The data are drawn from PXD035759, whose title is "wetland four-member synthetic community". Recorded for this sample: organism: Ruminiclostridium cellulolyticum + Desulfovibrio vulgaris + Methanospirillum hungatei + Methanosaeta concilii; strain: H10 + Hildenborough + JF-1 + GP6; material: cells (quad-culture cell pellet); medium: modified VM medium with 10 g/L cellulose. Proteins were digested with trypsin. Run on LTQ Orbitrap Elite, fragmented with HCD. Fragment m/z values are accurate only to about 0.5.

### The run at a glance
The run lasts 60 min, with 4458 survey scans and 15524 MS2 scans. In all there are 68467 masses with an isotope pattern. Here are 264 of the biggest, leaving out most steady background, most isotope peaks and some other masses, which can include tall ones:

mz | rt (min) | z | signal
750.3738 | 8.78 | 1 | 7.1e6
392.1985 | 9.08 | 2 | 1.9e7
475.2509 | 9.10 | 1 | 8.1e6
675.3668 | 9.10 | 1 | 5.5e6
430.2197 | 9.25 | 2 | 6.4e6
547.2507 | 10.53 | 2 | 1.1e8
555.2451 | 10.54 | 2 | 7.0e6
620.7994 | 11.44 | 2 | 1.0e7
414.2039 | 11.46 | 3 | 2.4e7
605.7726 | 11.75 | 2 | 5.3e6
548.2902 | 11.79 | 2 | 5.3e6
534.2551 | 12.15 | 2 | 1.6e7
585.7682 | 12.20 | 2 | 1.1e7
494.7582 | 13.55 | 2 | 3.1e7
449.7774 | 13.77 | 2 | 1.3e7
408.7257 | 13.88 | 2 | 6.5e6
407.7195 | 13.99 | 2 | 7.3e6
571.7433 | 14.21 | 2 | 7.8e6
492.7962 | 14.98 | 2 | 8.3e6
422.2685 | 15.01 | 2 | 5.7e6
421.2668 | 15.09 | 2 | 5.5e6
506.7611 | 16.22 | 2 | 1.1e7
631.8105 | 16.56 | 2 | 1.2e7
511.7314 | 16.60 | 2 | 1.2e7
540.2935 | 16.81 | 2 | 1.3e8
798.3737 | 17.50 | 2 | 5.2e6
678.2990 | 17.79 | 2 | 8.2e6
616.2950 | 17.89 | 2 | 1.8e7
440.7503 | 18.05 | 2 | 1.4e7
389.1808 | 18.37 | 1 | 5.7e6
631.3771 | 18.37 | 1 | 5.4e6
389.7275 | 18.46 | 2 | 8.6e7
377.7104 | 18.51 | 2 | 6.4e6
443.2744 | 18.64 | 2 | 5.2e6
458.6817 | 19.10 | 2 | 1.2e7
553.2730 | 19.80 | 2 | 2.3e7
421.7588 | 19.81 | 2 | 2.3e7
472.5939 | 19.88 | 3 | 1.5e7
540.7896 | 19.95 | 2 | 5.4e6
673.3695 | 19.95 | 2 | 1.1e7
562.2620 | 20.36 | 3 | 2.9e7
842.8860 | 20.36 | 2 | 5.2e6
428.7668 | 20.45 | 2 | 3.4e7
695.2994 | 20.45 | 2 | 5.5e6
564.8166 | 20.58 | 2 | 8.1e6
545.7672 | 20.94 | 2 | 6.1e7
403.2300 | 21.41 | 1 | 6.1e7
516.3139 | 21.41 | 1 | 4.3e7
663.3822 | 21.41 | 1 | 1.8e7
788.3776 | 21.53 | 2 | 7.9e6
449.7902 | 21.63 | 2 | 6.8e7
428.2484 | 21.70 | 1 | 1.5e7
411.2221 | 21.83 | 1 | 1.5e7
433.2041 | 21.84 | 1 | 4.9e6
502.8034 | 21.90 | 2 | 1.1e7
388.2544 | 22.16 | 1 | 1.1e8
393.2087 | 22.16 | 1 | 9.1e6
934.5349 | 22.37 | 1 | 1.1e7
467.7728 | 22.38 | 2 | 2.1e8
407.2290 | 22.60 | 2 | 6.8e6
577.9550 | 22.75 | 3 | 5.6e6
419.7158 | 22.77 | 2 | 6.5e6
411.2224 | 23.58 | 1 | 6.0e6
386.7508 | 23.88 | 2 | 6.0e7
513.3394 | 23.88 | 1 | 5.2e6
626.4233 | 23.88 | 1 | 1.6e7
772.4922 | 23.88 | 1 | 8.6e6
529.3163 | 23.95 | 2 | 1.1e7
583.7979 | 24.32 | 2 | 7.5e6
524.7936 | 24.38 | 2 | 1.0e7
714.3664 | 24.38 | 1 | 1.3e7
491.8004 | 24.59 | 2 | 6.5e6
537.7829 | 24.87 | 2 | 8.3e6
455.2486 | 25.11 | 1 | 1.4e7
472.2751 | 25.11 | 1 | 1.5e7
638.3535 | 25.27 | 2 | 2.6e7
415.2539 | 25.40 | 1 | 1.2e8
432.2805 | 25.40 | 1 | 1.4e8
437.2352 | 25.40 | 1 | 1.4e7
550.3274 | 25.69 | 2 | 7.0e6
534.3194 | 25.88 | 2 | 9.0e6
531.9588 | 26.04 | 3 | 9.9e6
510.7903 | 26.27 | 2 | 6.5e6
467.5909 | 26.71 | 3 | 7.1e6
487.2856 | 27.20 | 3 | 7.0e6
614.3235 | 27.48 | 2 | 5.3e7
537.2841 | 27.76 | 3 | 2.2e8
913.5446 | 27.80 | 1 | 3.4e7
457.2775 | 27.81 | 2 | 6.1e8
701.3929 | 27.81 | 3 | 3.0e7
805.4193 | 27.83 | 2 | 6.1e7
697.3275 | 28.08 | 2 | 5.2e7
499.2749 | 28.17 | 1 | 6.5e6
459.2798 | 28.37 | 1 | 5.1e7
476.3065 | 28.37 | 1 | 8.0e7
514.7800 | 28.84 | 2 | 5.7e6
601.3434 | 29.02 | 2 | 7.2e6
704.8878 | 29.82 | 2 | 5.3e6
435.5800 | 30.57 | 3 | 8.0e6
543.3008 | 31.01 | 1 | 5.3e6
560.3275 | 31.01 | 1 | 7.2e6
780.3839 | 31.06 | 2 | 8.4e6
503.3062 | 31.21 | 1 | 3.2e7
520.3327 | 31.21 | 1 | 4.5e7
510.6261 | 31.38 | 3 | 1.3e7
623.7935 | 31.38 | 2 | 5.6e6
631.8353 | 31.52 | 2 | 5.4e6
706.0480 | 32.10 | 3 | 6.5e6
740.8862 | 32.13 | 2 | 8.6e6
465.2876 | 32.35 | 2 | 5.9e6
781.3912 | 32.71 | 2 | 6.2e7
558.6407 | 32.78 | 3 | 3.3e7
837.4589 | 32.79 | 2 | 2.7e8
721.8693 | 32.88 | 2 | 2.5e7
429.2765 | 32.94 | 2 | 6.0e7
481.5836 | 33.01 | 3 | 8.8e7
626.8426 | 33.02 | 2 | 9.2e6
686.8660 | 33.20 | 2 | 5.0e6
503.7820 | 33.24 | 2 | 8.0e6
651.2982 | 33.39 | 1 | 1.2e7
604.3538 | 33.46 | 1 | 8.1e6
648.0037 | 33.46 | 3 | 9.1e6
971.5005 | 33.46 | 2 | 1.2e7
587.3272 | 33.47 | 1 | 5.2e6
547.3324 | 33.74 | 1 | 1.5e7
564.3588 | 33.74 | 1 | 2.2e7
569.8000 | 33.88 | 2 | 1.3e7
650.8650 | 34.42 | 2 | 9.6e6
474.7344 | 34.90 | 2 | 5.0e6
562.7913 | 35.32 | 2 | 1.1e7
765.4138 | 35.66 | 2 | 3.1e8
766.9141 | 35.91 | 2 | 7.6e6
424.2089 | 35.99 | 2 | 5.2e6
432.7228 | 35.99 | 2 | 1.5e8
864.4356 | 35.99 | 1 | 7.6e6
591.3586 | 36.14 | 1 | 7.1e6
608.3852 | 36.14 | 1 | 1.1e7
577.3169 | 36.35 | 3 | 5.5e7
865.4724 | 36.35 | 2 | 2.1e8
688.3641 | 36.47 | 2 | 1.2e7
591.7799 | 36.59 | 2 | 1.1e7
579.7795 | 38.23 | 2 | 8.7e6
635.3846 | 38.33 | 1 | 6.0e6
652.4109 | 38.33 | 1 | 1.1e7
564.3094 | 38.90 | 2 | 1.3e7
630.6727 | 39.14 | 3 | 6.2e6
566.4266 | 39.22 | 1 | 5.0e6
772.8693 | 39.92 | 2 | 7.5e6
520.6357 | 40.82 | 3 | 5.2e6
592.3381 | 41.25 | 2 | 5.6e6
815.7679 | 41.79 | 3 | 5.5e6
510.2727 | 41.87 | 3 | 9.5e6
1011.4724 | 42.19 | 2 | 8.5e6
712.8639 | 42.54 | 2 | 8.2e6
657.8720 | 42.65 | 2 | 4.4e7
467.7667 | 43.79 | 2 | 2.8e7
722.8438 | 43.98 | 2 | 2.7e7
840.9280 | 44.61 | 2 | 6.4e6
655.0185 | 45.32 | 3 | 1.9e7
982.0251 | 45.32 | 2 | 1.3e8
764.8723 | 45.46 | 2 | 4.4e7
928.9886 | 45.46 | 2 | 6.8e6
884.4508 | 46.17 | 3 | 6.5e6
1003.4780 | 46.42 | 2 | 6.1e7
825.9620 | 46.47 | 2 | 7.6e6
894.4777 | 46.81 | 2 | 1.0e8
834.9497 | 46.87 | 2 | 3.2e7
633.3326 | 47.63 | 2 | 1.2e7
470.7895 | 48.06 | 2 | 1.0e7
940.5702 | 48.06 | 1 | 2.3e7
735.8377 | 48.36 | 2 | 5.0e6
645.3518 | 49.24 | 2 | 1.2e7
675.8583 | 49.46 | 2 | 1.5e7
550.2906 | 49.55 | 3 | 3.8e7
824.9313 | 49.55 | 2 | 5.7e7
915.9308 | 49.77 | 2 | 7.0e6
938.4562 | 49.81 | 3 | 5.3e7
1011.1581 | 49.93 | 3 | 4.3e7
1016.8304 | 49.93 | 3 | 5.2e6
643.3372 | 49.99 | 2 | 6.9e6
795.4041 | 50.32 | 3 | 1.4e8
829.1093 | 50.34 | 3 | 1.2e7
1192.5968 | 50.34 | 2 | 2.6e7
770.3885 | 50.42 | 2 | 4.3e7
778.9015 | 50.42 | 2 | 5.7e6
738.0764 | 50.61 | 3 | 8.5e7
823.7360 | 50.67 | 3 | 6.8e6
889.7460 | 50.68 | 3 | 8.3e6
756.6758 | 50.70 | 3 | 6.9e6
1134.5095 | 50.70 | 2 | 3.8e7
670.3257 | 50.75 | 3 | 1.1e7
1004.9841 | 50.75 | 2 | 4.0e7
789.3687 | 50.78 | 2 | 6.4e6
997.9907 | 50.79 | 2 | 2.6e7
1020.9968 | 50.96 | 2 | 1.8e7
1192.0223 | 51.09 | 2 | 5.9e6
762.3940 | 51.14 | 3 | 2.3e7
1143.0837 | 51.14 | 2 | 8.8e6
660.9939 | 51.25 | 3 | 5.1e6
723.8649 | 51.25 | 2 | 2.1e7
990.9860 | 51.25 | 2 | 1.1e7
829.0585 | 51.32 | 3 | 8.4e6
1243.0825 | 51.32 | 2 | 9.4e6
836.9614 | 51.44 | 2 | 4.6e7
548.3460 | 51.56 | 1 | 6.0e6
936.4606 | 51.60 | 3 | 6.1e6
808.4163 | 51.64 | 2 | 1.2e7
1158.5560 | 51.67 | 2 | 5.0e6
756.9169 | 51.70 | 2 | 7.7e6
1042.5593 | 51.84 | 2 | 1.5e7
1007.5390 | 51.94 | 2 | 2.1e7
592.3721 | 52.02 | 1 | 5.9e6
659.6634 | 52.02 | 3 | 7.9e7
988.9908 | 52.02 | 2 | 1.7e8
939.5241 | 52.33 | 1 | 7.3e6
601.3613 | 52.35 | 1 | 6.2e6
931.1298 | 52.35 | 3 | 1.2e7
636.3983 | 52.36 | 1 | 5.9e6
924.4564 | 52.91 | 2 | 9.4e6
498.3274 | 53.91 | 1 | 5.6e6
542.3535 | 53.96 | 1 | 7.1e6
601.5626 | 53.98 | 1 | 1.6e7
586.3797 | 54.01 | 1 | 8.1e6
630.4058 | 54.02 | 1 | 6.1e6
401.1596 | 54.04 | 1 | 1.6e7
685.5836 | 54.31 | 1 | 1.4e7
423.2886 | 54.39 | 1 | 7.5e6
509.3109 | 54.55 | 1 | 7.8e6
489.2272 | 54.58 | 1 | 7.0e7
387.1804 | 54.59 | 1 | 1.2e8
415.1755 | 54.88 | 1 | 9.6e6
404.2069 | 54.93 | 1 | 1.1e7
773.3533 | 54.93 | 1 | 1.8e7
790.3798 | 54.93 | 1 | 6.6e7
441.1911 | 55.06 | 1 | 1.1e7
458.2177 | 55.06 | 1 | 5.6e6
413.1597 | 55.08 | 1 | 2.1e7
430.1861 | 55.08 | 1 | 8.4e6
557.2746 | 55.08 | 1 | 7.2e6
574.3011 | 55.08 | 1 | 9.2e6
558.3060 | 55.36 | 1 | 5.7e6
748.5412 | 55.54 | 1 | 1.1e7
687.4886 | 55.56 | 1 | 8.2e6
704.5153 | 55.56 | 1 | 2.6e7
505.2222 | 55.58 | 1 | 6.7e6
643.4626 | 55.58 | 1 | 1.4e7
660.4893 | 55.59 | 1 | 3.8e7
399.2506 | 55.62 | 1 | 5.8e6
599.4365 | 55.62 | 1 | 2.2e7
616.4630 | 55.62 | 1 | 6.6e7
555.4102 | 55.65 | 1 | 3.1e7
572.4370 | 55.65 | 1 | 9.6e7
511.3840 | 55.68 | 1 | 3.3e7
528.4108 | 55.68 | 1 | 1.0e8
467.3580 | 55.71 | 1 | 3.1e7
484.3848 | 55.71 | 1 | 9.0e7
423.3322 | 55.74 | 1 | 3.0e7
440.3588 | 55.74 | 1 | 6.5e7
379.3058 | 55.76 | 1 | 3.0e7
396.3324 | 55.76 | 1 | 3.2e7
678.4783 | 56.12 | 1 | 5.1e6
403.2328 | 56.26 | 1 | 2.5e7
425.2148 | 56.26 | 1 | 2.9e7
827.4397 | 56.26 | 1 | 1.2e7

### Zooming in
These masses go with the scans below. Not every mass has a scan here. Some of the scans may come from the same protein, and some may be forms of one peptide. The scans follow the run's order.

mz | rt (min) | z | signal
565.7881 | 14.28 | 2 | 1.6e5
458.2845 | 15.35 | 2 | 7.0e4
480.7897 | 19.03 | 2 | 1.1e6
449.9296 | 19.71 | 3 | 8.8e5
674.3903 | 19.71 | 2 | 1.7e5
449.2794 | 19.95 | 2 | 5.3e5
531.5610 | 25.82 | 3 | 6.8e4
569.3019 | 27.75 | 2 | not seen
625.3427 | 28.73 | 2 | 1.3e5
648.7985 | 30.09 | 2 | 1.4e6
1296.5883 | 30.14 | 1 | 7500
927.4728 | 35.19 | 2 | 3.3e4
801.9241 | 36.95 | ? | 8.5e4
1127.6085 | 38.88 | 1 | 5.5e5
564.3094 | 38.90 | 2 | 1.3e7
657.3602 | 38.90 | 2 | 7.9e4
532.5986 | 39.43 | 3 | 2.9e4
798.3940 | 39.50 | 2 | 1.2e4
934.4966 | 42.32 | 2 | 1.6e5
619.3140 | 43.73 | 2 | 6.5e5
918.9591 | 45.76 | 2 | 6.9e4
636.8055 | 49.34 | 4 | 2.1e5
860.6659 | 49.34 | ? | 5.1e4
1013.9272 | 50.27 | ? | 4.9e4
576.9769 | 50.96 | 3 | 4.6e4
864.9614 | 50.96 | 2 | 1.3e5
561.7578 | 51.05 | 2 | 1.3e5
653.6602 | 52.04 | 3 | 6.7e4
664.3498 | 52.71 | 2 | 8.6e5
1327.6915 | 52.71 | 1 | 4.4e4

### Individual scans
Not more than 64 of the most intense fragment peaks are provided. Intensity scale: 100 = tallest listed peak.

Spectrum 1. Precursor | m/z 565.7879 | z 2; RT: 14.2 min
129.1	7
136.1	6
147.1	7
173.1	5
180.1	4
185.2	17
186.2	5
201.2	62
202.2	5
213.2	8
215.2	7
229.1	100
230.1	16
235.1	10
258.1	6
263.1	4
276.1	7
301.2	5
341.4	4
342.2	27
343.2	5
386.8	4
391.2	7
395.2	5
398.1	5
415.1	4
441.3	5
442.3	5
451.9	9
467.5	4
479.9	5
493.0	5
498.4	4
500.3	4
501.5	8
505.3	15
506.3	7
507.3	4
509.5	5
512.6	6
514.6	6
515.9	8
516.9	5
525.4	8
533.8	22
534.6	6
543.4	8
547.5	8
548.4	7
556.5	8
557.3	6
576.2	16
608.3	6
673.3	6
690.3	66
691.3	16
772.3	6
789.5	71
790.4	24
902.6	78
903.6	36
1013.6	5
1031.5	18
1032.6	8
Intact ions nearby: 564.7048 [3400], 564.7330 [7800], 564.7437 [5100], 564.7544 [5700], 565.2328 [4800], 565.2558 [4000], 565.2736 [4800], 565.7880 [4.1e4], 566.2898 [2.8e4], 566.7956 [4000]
Possible sequences:
1. VEIVNANDEK, very strong
Marked peaks: 129.1 y1-H2O, 147.1 y1, 201.2 a2, 229.1 b2, 258.1 y2-H2O, 276.1 y2, 342.2 b3, 391.2 y3, 395.2 y7++, 441.3 b4, 451.9 y8++, 505.3 y4, 576.2 y5, 608.3 b6-H2O, 673.3 y6-NH3, 690.3 y6, 691.3 y6 13C, 772.3 y7-NH3, 789.5 y7, 790.4 y7 13C, 902.6 y8, 903.6 y8 13C, 1013.6 y9-H2O, 1031.5 y9, 1032.6 y9 13C

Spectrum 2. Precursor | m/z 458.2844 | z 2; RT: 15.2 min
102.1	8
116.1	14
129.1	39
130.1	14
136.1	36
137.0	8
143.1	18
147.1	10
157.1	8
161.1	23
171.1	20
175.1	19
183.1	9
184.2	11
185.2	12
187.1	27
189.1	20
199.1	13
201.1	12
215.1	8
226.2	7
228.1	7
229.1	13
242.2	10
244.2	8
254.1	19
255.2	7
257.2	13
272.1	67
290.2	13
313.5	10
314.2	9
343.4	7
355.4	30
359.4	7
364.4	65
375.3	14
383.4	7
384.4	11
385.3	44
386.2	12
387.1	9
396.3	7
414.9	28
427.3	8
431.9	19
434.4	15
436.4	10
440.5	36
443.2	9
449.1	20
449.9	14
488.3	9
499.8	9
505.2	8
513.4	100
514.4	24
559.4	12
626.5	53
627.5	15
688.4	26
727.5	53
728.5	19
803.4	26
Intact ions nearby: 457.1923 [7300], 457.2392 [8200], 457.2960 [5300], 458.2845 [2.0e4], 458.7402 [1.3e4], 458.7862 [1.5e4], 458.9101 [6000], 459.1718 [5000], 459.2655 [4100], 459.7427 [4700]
Possible sequences:
1. STTIKIPR, very strong
Marked peaks: 157.1 y1-H2O, 161.1 a2, 171.1 b2-H2O, 175.1 y1, 189.1 b2, 254.1 y2-H2O, 257.2 y4++ or b5-H2O++, 272.1 y2, 290.2 b3, 364.4 y6++, 385.3 y3, 386.2 y3 13C, 414.9 y7++, 513.4 y4, 514.4 y4 13C, 626.5 y5, 627.5 y5 13C, 727.5 y6, 728.5 y6 13C

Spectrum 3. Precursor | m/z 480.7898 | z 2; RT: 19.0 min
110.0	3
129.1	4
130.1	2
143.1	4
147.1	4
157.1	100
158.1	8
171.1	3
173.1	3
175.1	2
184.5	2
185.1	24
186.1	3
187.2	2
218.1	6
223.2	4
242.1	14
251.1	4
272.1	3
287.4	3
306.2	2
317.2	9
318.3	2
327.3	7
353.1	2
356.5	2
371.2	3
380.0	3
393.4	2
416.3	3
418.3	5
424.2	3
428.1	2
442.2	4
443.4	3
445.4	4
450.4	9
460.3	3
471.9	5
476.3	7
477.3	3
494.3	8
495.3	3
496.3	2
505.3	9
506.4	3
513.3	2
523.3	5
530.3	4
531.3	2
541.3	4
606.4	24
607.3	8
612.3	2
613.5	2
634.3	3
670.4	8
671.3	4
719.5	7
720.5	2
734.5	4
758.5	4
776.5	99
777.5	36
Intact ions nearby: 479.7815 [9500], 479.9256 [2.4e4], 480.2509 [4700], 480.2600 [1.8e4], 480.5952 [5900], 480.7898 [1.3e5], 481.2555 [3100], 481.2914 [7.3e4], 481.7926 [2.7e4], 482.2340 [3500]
Possible sequences:
1. AIGLTSTVAK, very strong
Marked peaks: 129.1 y1-H2O, 147.1 y1, 157.1 a2, 185.1 b2, 218.1 y2, 242.1 b3, 317.2 y3, 327.3 a4, 418.3 y4, 505.3 y5, 506.4 y5 13C, 606.4 y6, 607.3 y6 13C, 719.5 y7, 720.5 y7 13C, 758.5 y8-H2O, 776.5 y8, 777.5 y8 13C

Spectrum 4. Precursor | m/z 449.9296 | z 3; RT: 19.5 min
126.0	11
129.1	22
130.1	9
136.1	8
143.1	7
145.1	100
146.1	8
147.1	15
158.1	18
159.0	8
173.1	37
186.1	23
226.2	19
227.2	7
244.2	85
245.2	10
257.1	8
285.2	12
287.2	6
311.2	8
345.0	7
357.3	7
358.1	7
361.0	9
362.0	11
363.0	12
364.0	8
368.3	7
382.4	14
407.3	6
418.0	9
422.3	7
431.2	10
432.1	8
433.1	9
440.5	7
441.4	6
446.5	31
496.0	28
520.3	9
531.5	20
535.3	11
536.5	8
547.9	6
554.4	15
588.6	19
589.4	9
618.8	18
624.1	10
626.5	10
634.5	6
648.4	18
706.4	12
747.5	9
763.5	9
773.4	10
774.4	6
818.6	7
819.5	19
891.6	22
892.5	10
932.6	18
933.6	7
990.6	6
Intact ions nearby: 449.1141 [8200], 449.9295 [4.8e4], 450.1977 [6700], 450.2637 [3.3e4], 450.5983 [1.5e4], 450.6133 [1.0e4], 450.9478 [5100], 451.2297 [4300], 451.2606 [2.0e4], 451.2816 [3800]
Possible sequences:
1. TANAVGAHGVIIPK, very strong
Marked peaks: 129.1 y1-H2O, 145.1 a2, 147.1 y1, 173.1 b2, 226.2 y2-H2O, 244.2 y2, 287.2 b3, 357.3 y3, 362.0 b8++, 382.4 y7++, 418.0 y8++, 446.5 y9++, 496.0 y10++, 531.5 y11++, 588.6 y12++, 624.1 y13++, 626.5 y6, 763.5 y7, 891.6 y9, 892.5 y9 13C, 990.6 y10

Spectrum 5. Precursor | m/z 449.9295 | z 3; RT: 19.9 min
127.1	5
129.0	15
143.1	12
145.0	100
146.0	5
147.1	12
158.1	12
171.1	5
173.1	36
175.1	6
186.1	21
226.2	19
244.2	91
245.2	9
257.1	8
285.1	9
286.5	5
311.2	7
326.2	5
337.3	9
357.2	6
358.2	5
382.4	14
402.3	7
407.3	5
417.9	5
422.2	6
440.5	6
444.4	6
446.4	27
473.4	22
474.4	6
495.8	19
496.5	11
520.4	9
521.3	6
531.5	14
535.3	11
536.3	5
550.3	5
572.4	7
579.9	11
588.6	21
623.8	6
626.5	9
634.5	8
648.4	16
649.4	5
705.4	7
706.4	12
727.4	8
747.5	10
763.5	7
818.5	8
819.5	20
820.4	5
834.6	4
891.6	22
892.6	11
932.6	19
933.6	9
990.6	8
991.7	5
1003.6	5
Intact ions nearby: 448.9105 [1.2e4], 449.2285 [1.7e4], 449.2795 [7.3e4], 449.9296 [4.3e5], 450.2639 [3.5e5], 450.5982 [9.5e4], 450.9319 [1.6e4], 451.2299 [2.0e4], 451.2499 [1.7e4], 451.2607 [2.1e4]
The same precursor as scan 4 and at about the same time. The peaks in common include scan 4's y8++, y9, y9++, y10, y10++, y11++, y12++ and y13++.
Possible sequences:
1. TANAVGAHGVIIPK, very strong
Marked peaks: 129.0 y1-H2O, 145.0 a2, 147.1 y1, 173.1 b2, 226.2 y2-H2O, 244.2 y2, 357.2 y3, 382.4 y7++, 417.9 y8++, 446.4 y9++, 495.8 y10++, 531.5 y11++, 588.6 y12++, 623.8 y13++, 626.5 y6, 763.5 y7, 834.6 y8, 891.6 y9, 892.6 y9 13C, 990.6 y10

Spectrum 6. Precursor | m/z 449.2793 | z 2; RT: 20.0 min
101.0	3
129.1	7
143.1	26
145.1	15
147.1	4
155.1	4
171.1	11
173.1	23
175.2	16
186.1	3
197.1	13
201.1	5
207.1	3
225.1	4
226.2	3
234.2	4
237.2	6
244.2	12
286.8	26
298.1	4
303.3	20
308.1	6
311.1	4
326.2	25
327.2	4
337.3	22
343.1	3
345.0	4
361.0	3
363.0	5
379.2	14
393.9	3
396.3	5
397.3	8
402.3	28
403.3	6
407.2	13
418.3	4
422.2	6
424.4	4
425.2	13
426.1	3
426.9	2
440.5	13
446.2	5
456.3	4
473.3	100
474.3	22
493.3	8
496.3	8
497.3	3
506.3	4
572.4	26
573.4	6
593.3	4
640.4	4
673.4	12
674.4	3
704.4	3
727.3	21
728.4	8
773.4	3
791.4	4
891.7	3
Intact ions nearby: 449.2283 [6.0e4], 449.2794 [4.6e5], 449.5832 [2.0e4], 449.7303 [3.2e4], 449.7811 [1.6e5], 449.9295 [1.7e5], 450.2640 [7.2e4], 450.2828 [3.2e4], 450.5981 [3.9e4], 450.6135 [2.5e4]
Possible sequences:
1. (pyro)-QLTVAVKR, very strong
Marked peaks: 175.2 y1, 197.1 a2, 207.1 b2-H2O, 225.1 b2, 237.2 y4++, 286.8 y5++, 303.3 y2, 308.1 b3-H2O, 326.2 b3, 337.3 y6++, 397.3 a4, 402.3 y3, 403.3 y3 13C, 407.2 b4-H2O, 425.2 b4, 426.1 b4 13C, 440.5 precursor-H2O++, 456.3 y4-NH3, 473.3 y4, 474.3 y4 13C, 496.3 b5, 497.3 b5 13C, 572.4 y5, 573.4 y5 13C, 673.4 y6, 674.4 y6 13C

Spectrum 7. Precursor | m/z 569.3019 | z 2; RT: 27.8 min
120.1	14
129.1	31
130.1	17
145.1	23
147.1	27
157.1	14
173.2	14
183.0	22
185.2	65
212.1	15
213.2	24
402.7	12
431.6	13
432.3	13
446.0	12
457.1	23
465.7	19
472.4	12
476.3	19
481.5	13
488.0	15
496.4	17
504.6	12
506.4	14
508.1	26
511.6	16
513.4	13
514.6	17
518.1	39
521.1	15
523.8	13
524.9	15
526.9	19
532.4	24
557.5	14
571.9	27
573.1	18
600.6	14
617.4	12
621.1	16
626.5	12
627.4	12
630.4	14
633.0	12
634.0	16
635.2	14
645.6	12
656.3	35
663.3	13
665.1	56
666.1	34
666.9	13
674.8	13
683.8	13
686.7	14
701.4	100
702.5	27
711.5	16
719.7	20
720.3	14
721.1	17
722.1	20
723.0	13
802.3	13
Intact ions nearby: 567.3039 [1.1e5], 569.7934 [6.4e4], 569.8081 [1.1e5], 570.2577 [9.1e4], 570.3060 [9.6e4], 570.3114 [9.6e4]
Possible sequences: no peptide assigned

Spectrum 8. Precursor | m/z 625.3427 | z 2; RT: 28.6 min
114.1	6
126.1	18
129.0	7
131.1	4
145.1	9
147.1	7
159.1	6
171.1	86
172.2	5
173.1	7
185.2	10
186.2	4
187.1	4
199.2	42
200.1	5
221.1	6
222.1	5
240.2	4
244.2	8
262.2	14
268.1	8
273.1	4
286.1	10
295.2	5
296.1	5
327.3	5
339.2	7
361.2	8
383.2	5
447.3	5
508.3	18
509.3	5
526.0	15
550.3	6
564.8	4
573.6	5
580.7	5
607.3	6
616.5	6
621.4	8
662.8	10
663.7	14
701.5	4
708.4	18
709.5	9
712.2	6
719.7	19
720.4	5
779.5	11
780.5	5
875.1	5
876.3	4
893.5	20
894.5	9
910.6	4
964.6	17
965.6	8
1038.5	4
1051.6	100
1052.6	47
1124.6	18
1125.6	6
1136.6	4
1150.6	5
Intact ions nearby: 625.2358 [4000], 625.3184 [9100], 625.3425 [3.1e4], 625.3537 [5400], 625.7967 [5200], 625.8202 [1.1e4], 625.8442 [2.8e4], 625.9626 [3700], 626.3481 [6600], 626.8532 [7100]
Possible sequences:
1. VVSANASIFVDK, very strong
Marked peaks: 129.0 y1-H2O, 147.1 y1, 171.1 a2, 199.2 b2, 244.2 y2-H2O, 262.2 y2, 286.1 b3, 339.2 b4-H2O, 361.2 y3, 447.3 y8++, 508.3 y4, 509.3 y4 13C, 616.5 precursor-H2O++, 621.4 y5, 708.4 y6, 709.5 y6 13C, 779.5 y7, 780.5 y7 13C, 893.5 y8, 894.5 y8 13C, 964.6 y9, 965.6 y9 13C, 1051.6 y10, 1052.6 y10 13C, 1150.6 y11

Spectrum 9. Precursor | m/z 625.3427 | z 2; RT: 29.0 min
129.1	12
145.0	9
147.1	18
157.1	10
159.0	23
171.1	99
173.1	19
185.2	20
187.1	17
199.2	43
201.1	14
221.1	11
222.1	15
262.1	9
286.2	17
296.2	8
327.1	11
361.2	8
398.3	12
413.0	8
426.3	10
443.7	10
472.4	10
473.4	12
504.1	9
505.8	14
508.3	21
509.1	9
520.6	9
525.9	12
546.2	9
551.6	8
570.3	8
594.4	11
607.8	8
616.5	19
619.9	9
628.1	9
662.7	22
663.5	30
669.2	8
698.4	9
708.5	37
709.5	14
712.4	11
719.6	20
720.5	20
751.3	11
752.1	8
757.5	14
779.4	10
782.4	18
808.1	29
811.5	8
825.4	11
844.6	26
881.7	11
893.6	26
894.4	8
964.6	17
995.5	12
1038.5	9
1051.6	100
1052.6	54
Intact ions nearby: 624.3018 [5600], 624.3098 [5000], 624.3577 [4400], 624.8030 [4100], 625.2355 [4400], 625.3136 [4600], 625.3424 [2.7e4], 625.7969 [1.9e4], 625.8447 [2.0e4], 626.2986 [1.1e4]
The same precursor as scan 8 and at about the same time. Shared peaks include scan 8's y2, y3, y4, y6, y7, y8, y9 and y10.
Possible sequences:
1. VVSANASIFVDK, very strong
Marked peaks: 129.1 y1-H2O, 147.1 y1, 171.1 a2, 199.2 b2, 262.1 y2, 286.2 b3, 361.2 y3, 508.3 y4, 509.1 y4 13C, 616.5 precursor-H2O++, 708.5 y6, 709.5 y6 13C, 779.4 y7, 893.6 y8, 894.4 y8 13C, 964.6 y9, 1051.6 y10, 1052.6 y10 13C

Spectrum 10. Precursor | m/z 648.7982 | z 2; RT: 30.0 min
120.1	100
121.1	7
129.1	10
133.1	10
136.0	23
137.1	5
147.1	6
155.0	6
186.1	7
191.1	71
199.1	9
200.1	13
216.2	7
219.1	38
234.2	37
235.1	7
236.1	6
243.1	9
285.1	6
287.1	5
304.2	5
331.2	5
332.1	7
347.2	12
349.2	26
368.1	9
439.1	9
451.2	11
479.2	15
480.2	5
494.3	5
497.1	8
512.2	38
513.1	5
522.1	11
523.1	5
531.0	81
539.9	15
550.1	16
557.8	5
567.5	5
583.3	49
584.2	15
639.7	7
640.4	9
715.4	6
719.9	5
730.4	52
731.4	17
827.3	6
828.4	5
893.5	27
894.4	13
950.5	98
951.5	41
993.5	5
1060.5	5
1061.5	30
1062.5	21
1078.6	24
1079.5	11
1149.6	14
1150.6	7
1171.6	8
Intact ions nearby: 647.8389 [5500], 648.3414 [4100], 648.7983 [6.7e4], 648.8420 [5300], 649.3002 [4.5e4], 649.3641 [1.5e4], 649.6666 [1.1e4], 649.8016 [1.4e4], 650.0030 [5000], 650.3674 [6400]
Possible sequences:
1. FAQGYFAYDSK, very strong
Marked peaks: 129.1 y1-H2O, 136.0 imm Y, 147.1 y1, 191.1 a2, 216.2 y2-H2O, 219.1 b2, 234.2 y2, 331.2 y3-H2O, 332.1 y3-NH3, 347.2 b3, 349.2 y3, 494.3 y4-H2O, 512.2 y4, 513.1 y4 13C, 531.0 y9-H2O++, 539.9 y9++, 583.3 y5, 584.2 y5 13C, 730.4 y6, 731.4 y6 13C, 893.5 y7, 894.4 y7 13C, 950.5 y8, 951.5 y8 13C, 1060.5 y9-H2O, 1061.5 y9-NH3, 1062.5 y9-NH3 13C, 1078.6 y9, 1079.5 y9 13C, 1149.6 y10

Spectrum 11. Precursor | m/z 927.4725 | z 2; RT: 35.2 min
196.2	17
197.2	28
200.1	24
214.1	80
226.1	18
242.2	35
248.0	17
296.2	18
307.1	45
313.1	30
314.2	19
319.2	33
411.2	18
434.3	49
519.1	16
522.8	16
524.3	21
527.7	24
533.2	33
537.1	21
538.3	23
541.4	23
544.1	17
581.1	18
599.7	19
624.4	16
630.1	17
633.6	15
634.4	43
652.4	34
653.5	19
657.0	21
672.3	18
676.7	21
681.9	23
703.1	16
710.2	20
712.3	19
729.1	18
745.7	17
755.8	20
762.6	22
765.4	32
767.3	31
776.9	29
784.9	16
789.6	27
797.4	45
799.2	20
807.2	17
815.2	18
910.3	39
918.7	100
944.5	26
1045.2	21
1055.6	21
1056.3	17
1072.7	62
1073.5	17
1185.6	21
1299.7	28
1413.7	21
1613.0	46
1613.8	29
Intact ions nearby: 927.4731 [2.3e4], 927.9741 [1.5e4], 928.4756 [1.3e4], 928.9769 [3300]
Possible sequences:
1. QIAQNNIQFYTVDATK, very strong
Marked peaks: 214.1 a2, 242.2 b2, 248.0 y2, 296.2 b3-NH3, 313.1 b3, 319.2 y3, 434.3 y4, 533.2 y5, 537.1 b5-H2O or y9++, 538.3 b5-NH3, 634.4 y6, 652.4 b6-NH3, 762.6 y13-H2O++, 765.4 b7-NH3, 797.4 y7, 807.2 y14++, 910.3 b8, 918.7 precursor-H2O++, 944.5 y8, 1055.6 y9-NH3, 1072.7 y9, 1073.5 y9 13C, 1185.6 y10, 1299.7 y11, 1413.7 y12, 1613.0 y14, 1613.8 y14 13C

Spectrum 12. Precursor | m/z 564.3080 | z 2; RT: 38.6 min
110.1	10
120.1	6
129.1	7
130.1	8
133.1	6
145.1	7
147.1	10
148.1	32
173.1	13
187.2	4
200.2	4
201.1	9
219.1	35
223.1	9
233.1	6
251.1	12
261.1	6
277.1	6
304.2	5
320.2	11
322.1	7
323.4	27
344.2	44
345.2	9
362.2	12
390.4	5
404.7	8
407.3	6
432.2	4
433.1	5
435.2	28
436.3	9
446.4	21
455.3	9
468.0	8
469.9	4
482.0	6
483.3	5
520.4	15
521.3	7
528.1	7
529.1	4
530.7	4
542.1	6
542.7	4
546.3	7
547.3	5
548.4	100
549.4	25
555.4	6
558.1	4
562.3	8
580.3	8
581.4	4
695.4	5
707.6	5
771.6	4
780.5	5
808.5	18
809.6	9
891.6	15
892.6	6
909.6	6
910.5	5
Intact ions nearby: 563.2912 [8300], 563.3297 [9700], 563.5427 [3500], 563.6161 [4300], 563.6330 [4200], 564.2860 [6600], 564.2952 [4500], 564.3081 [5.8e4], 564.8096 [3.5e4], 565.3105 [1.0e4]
Possible sequences:
1. HIALLPYTAE, very strong
Marked peaks: 130.1 y1-H2O, 148.1 y1, 201.1 y2-H2O, 219.1 y2, 223.1 a2, 233.1 b2-H2O, 251.1 b2, 304.2 b3-H2O, 320.2 y3, 322.1 b3, 323.4 b6++, 407.3 a4, 435.2 b4, 436.3 b4 13C, 455.3 b8++, 483.3 y4, 520.4 a5, 548.4 b5, 549.4 b5 13C, 555.4 precursor-H2O++, 562.3 y5-H2O, 580.3 y5, 780.5 a7, 808.5 b7, 809.6 b7 13C, 909.6 b8

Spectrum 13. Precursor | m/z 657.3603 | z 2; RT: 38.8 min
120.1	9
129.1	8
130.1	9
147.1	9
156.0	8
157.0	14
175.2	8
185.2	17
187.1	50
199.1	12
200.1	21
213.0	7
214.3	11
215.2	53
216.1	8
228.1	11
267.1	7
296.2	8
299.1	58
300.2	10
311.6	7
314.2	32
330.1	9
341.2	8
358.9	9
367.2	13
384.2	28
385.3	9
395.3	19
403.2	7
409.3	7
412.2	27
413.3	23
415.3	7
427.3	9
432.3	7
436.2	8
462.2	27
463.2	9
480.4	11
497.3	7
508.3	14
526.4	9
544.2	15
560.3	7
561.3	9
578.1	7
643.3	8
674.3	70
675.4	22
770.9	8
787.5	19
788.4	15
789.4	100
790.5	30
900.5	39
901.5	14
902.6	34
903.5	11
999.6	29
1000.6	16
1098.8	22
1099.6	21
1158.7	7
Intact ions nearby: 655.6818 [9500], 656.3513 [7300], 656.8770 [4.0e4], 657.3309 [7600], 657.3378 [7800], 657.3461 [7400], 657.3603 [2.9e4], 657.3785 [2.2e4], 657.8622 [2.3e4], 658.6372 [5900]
Possible sequences:
1. LANIIPMEDAVK, very strong
Marked peaks: 129.1 y1-H2O, 130.1 y1-NH3, 147.1 y1, 157.0 a2, 185.2 b2, 228.1 y2-H2O, 299.1 b3, 384.2 a4, 395.3 b4-NH3 or y7++, 412.2 b4, 415.3 y4-NH3, 432.3 y4, 497.3 a5, 508.3 b5-NH3 or y9++, 561.3 y5, 789.4 y7, 790.5 y7 13C, 902.6 y8, 903.5 y8 13C

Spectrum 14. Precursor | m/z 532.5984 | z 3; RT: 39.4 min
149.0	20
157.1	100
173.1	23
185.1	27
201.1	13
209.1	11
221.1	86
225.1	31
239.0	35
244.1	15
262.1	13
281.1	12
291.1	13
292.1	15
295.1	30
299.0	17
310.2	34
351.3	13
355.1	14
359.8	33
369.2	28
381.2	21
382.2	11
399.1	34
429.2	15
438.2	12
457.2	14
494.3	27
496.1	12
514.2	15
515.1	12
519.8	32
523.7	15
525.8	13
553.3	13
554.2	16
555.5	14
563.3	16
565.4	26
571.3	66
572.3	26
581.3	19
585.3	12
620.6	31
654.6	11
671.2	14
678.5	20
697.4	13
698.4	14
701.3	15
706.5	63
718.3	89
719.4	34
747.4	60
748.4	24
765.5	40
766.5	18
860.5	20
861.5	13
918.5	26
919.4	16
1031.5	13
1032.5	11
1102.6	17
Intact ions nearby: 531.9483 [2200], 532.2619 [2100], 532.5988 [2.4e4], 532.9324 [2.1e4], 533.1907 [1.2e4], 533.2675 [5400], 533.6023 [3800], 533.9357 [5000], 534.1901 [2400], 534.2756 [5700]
Possible sequences:
1. AIATHALSIFGDHQD, very strong
Marked peaks: 157.1 a2, 185.1 b2, 244.1 y2-H2O, 262.1 y2, 359.8 y6++, 381.2 y3-H2O, 399.1 y3, 494.3 b5, 514.2 y4, 553.3 y5-H2O, 554.2 y5-NH3, 565.4 b6, 571.3 y5, 572.3 y5 13C, 620.6 y11++, 671.2 y12++, 678.5 b7, 701.3 y6-NH3, 706.5 y13++, 718.3 y6, 719.4 y6 13C, 747.4 b8-H2O, 748.4 b8-H2O 13C, 765.5 b8, 766.5 b8 13C, 860.5 b9-H2O, 861.5 b9-H2O 13C, 918.5 y8, 919.4 y8 13C, 1031.5 y9, 1102.6 y10

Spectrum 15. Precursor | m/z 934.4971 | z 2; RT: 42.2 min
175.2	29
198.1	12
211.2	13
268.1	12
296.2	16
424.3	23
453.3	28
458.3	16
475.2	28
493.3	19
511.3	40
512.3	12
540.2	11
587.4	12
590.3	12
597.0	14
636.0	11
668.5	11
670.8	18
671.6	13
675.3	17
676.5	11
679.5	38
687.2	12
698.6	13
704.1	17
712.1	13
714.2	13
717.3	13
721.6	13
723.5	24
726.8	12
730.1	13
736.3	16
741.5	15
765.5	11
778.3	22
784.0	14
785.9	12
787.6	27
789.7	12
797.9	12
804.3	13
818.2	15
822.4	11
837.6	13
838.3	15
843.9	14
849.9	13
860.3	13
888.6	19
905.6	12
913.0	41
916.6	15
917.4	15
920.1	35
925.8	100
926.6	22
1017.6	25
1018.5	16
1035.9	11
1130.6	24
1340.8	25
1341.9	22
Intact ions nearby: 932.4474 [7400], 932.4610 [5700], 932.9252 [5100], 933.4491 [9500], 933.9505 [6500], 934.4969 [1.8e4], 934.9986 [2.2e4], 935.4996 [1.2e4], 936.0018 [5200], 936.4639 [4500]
Possible sequences:
1. (pyro)-QAIQSPLLETSIEGSRR, very strong
Marked peaks: 175.2 y1, 268.1 a3, 296.2 b3, 424.3 b4, 453.3 y8++, 458.3 y4-NH3, 475.2 y4, 493.3 b5-H2O, 511.3 b5, 512.3 b5 13C, 587.4 y5-NH3, 590.3 b6-H2O, 679.5 y12++, 717.3 y6, 905.6 y8, 925.8 precursor-H2O++, 1017.6 y9-NH3, 1018.5 y9-NH3 13C, 1130.6 y10-NH3, 1340.8 y12-NH3, 1341.9 y12-NH3 13C

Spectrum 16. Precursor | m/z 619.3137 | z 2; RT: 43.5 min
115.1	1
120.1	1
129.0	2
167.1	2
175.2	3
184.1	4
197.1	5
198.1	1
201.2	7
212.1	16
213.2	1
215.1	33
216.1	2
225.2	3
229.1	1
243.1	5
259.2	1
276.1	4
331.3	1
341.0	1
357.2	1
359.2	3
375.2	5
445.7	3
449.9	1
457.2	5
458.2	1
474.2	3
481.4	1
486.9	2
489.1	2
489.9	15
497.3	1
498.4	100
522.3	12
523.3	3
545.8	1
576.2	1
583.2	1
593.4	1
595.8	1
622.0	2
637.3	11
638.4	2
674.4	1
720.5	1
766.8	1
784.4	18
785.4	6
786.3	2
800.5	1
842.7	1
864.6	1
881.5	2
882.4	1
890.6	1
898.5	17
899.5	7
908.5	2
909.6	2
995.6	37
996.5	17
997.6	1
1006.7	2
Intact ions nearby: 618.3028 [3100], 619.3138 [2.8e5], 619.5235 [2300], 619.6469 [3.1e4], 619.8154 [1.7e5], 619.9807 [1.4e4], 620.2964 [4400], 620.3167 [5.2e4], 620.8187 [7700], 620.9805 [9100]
Possible sequences:
1. EIPNFDFVTR, very strong
Marked peaks: 175.2 y1, 215.1 a2, 225.2 b2-H2O, 243.1 b2, 276.1 y2, 375.2 y3, 498.4 y8++, 522.3 y4, 523.3 y4 13C, 637.3 y5, 638.4 y5 13C, 784.4 y6, 785.4 y6 13C, 881.5 y7-NH3, 882.4 y7-NH3 13C, 898.5 y7, 899.5 y7 13C, 995.6 y8, 996.5 y8 13C

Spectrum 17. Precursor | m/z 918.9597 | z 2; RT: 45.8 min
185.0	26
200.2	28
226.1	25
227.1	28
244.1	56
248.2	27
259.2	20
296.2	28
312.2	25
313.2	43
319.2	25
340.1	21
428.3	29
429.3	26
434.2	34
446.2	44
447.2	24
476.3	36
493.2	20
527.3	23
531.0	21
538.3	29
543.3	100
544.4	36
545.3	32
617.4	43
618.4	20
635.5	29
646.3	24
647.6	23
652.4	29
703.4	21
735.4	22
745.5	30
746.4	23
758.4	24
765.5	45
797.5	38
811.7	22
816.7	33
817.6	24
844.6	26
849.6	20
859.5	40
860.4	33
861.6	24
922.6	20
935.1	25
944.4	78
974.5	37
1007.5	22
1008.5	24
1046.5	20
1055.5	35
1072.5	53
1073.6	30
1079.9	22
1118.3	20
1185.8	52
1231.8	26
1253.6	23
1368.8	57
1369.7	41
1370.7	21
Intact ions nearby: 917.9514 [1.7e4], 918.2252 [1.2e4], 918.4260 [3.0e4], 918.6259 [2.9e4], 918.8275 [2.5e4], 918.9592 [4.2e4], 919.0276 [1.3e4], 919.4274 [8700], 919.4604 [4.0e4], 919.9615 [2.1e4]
Against scan 11, this peptide measures about 17.03 Da lighter. Shared peaks include scan 11's y2, y3, y4, y7, y8, y9 and y10. Shifted by that mass: scan 11's b3 to 296.2.
Possible sequences:
1. (pyro)-QIAQNNIQFYTVDATK, very strong
Marked peaks: 248.2 y2, 296.2 b3, 319.2 y3, 434.2 y4, 538.3 b5, 635.5 b6-NH3, 652.4 b6, 765.5 b7, 797.5 y7, 944.4 y8, 1072.5 y9, 1073.6 y9 13C, 1185.8 y10

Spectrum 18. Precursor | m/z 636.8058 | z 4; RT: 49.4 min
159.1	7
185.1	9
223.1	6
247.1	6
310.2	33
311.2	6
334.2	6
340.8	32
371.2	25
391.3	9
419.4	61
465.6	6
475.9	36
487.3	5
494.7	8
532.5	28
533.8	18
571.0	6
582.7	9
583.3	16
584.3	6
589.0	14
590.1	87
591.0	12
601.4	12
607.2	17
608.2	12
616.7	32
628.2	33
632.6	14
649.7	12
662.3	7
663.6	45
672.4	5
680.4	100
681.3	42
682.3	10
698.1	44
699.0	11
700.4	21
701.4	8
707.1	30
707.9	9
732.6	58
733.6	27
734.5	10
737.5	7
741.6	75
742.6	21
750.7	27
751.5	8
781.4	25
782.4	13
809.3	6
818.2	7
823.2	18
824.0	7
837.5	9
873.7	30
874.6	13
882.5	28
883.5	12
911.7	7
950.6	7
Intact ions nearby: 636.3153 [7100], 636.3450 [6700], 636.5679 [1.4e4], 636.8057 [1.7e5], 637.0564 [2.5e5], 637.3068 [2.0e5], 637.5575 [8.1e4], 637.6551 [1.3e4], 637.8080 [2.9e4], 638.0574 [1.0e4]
Possible sequences: not identified

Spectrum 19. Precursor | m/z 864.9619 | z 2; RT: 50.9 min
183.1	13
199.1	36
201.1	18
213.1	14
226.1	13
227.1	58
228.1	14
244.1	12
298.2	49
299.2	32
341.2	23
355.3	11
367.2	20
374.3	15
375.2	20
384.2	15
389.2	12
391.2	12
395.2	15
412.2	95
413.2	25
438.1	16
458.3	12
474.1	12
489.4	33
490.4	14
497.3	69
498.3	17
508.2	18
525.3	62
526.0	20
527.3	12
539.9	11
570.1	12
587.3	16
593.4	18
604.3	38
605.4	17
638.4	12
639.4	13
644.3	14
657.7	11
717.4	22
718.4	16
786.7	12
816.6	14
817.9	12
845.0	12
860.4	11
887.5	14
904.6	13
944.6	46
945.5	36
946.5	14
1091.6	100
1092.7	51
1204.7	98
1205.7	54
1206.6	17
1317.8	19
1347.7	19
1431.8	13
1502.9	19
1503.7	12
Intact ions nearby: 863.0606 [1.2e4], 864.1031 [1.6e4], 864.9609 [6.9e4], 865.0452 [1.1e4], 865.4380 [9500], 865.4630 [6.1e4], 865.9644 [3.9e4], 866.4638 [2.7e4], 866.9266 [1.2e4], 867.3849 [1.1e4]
Possible sequences:
1. PEANIIFGAVIDDNLK, very strong
Marked peaks: 199.1 a2, 227.1 b2, 298.2 b3, 374.3 y3, 384.2 a4, 395.2 b4-NH3, 412.2 b4, 413.2 b4 13C, 489.4 y4, 490.4 y4 13C, 497.3 a5, 525.3 b5, 587.3 y5-NH3, 604.3 y5, 605.4 y5 13C, 638.4 b6, 717.4 y6, 816.6 y15++ or y7, 887.5 y8, 944.6 y9, 945.5 y9 13C, 1091.6 y10, 1092.7 y10 13C, 1204.7 y11, 1205.7 y11 13C, 1317.8 y12, 1431.8 y13, 1502.9 y14

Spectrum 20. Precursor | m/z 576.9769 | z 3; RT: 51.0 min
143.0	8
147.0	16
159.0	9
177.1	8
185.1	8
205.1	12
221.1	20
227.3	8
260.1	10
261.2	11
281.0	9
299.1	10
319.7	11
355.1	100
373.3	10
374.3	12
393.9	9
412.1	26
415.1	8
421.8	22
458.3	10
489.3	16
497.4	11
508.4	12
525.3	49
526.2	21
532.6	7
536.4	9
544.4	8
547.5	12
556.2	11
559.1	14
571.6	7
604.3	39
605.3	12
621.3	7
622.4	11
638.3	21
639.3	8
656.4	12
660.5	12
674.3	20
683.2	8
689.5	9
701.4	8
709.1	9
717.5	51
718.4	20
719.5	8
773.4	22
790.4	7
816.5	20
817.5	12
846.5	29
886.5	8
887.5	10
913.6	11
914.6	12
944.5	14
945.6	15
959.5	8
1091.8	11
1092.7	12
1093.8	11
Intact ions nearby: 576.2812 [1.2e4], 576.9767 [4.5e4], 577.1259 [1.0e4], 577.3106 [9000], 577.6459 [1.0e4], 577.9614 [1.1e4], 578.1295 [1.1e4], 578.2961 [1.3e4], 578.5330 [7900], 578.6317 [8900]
The same neutral mass as scan 19, at another charge and at about the same time. Shared peaks include scan 19's b6, y3, y4, y5, y6, y8, y9 and y10.
Possible sequences:
1. PEANIIFGAVIDDNLK, very strong
Marked peaks: 147.0 y1, 227.3 b2, 260.1 y2, 374.3 y3, 412.1 b4, 421.8 b8++, 489.3 y4, 525.3 b5, 526.2 b5 13C, 604.3 y5, 605.3 y5 13C, 638.3 b6, 639.3 b6 13C, 717.5 y6, 718.4 y6 13C, 816.5 y7 or y15++, 887.5 y8, 913.6 b9, 944.5 y9, 1091.8 y10

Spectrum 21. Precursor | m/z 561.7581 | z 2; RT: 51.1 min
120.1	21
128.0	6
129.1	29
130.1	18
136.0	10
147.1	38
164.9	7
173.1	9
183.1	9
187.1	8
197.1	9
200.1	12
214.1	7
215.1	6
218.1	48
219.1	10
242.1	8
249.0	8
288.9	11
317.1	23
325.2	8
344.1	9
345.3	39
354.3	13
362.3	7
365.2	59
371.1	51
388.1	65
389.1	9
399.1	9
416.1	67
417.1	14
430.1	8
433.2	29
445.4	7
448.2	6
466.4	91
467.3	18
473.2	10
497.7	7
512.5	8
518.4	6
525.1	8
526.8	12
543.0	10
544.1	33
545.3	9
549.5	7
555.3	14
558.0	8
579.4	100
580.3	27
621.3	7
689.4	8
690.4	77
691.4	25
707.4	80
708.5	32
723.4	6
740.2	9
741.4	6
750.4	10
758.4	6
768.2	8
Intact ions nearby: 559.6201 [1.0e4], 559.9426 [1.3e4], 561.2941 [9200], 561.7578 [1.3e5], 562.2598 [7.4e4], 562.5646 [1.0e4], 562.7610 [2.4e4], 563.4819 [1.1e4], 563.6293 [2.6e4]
Possible sequences: not identified

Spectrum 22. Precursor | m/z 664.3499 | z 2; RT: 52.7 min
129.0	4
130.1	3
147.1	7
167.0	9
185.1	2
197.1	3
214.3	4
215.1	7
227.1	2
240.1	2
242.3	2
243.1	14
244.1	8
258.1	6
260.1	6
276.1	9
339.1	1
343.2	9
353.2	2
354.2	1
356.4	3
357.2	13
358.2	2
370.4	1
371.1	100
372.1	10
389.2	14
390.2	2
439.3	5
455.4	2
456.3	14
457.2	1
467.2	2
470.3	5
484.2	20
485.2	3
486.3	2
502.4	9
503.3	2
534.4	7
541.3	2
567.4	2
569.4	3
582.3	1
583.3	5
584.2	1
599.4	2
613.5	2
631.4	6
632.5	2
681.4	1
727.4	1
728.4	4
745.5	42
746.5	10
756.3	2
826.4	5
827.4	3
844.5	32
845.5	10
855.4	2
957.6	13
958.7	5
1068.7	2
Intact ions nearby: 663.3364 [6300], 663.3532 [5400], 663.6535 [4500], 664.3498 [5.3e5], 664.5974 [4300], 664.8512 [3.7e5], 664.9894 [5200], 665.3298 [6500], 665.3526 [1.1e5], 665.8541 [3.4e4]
Possible sequences:
1. (pyro)-QMQLVNELLEK, very strong
Marked peaks: 129.0 y1-H2O, 147.1 y1, 215.1 a2, 243.1 b2, 258.1 y2-H2O, 276.1 y2, 343.2 a3, 371.1 b3, 372.1 b3 13C, 389.2 y3, 390.2 y3 13C, 456.3 a4, 484.2 b4, 502.4 y4, 503.3 y4 13C, 534.4 y9-H2O++, 583.3 b5, 584.2 b5 13C, 631.4 y5, 632.5 y5 13C, 728.4 y6-NH3, 745.5 y6, 746.5 y6 13C, 826.4 b7, 844.5 y7, 845.5 y7 13C, 957.6 y8, 958.7 y8 13C

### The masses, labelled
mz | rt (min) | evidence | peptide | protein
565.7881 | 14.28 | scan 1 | VEIVNANDEK | S-layer domain protein (B8I5G1)
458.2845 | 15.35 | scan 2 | STTIKIPR | RNA polymerase, sigma 28 subunit, Sig B/F/G subfamily (B8I5W8)
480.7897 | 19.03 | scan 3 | AIGLTSTVAK | RNA methyltransferase, TrmH family, group 3 (B8I153)
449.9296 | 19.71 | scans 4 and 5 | TANAVGAHGVIIPK | RNA methyltransferase, TrmH family, group 3 (B8I153)
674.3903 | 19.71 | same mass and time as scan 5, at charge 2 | TANAVGAHGVIIPK | RNA methyltransferase, TrmH family, group 3 (B8I153)
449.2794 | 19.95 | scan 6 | (pyro)-QLTVAVKR | rpsR
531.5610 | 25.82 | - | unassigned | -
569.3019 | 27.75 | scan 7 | unassigned | -
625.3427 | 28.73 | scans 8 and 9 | VVSANASIFVDK | S-layer domain protein (B8I5G1)
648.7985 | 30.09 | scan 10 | FAQGYFAYDSK | Pyruvate:ferredoxin oxidoreductase (B8I021)
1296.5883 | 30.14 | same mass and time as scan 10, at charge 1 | FAQGYFAYDSK | Pyruvate:ferredoxin oxidoreductase (B8I021)
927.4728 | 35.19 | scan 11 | QIAQNNIQFYTVDATK | Pyruvate:ferredoxin oxidoreductase (B8I021)
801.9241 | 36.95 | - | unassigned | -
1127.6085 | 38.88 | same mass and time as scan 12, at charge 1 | HIALLPYTAE | rpsR
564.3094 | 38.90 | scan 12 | HIALLPYTAE | rpsR
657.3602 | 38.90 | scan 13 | LANIIPMEDAVK | Pyruvate:ferredoxin oxidoreductase (B8I021)
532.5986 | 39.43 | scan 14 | AIATHALSIFGDHQD | Pyruvate:ferredoxin oxidoreductase (B8I021)
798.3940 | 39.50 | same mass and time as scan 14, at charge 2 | AIATHALSIFGDHQD | Pyruvate:ferredoxin oxidoreductase (B8I021)
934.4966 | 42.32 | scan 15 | (pyro)-QAIQSPLLETSIEGSRR | ftsZ
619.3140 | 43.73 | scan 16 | EIPNFDFVTR | Pyruvate:ferredoxin oxidoreductase (B8I021)
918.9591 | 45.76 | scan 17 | (pyro)-QIAQNNIQFYTVDATK | Pyruvate:ferredoxin oxidoreductase (B8I021)
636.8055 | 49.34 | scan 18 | unassigned | -
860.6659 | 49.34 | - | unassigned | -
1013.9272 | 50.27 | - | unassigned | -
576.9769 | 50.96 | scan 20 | PEANIIFGAVIDDNLK | ftsZ
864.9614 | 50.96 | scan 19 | PEANIIFGAVIDDNLK | ftsZ
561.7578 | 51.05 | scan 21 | unassigned | -
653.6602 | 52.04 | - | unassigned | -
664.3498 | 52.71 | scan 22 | (pyro)-QMQLVNELLEK | Pyruvate:ferredoxin oxidoreductase (B8I021)
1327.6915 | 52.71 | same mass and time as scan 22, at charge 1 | (pyro)-QMQLVNELLEK | Pyruvate:ferredoxin oxidoreductase (B8I021)

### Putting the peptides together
- Scans 1, 8 and 9: 2 peptides of S-layer domain protein (Ccel_2364, B8I5G1). These scans cover residues 342-353 and 1118-1127 of its 1421 residues.
- Scans 3, 4 and 5: 2 peptides of RNA methyltransferase, TrmH family, group 3 (Ccel_3320, B8I153). These scans cover residues 186-199 and 202-211 of its 315 residues.
- Scans 6 and 12: 2 peptides of Small ribosomal subunit protein bS18 (rpsR, B8I3W8). These scans cover residues 78-85 and 88-97 of its 97 residues.
- Scans 10, 11, 13, 14, 16, 17 and 22: 6 peptides of Pyruvate:ferredoxin oxidoreductase (Ccel_1164, B8I021). These scans cover residues 115-129, 447-457, 531-546, 568-579, 774-783 and 945-955 of its 1176 residues.
- Scans 15, 19 and 20: 2 peptides of Cell division protein FtsZ (ftsZ, B8I3X7). These scans cover residues 243-259 and 288-303 of its 380 residues.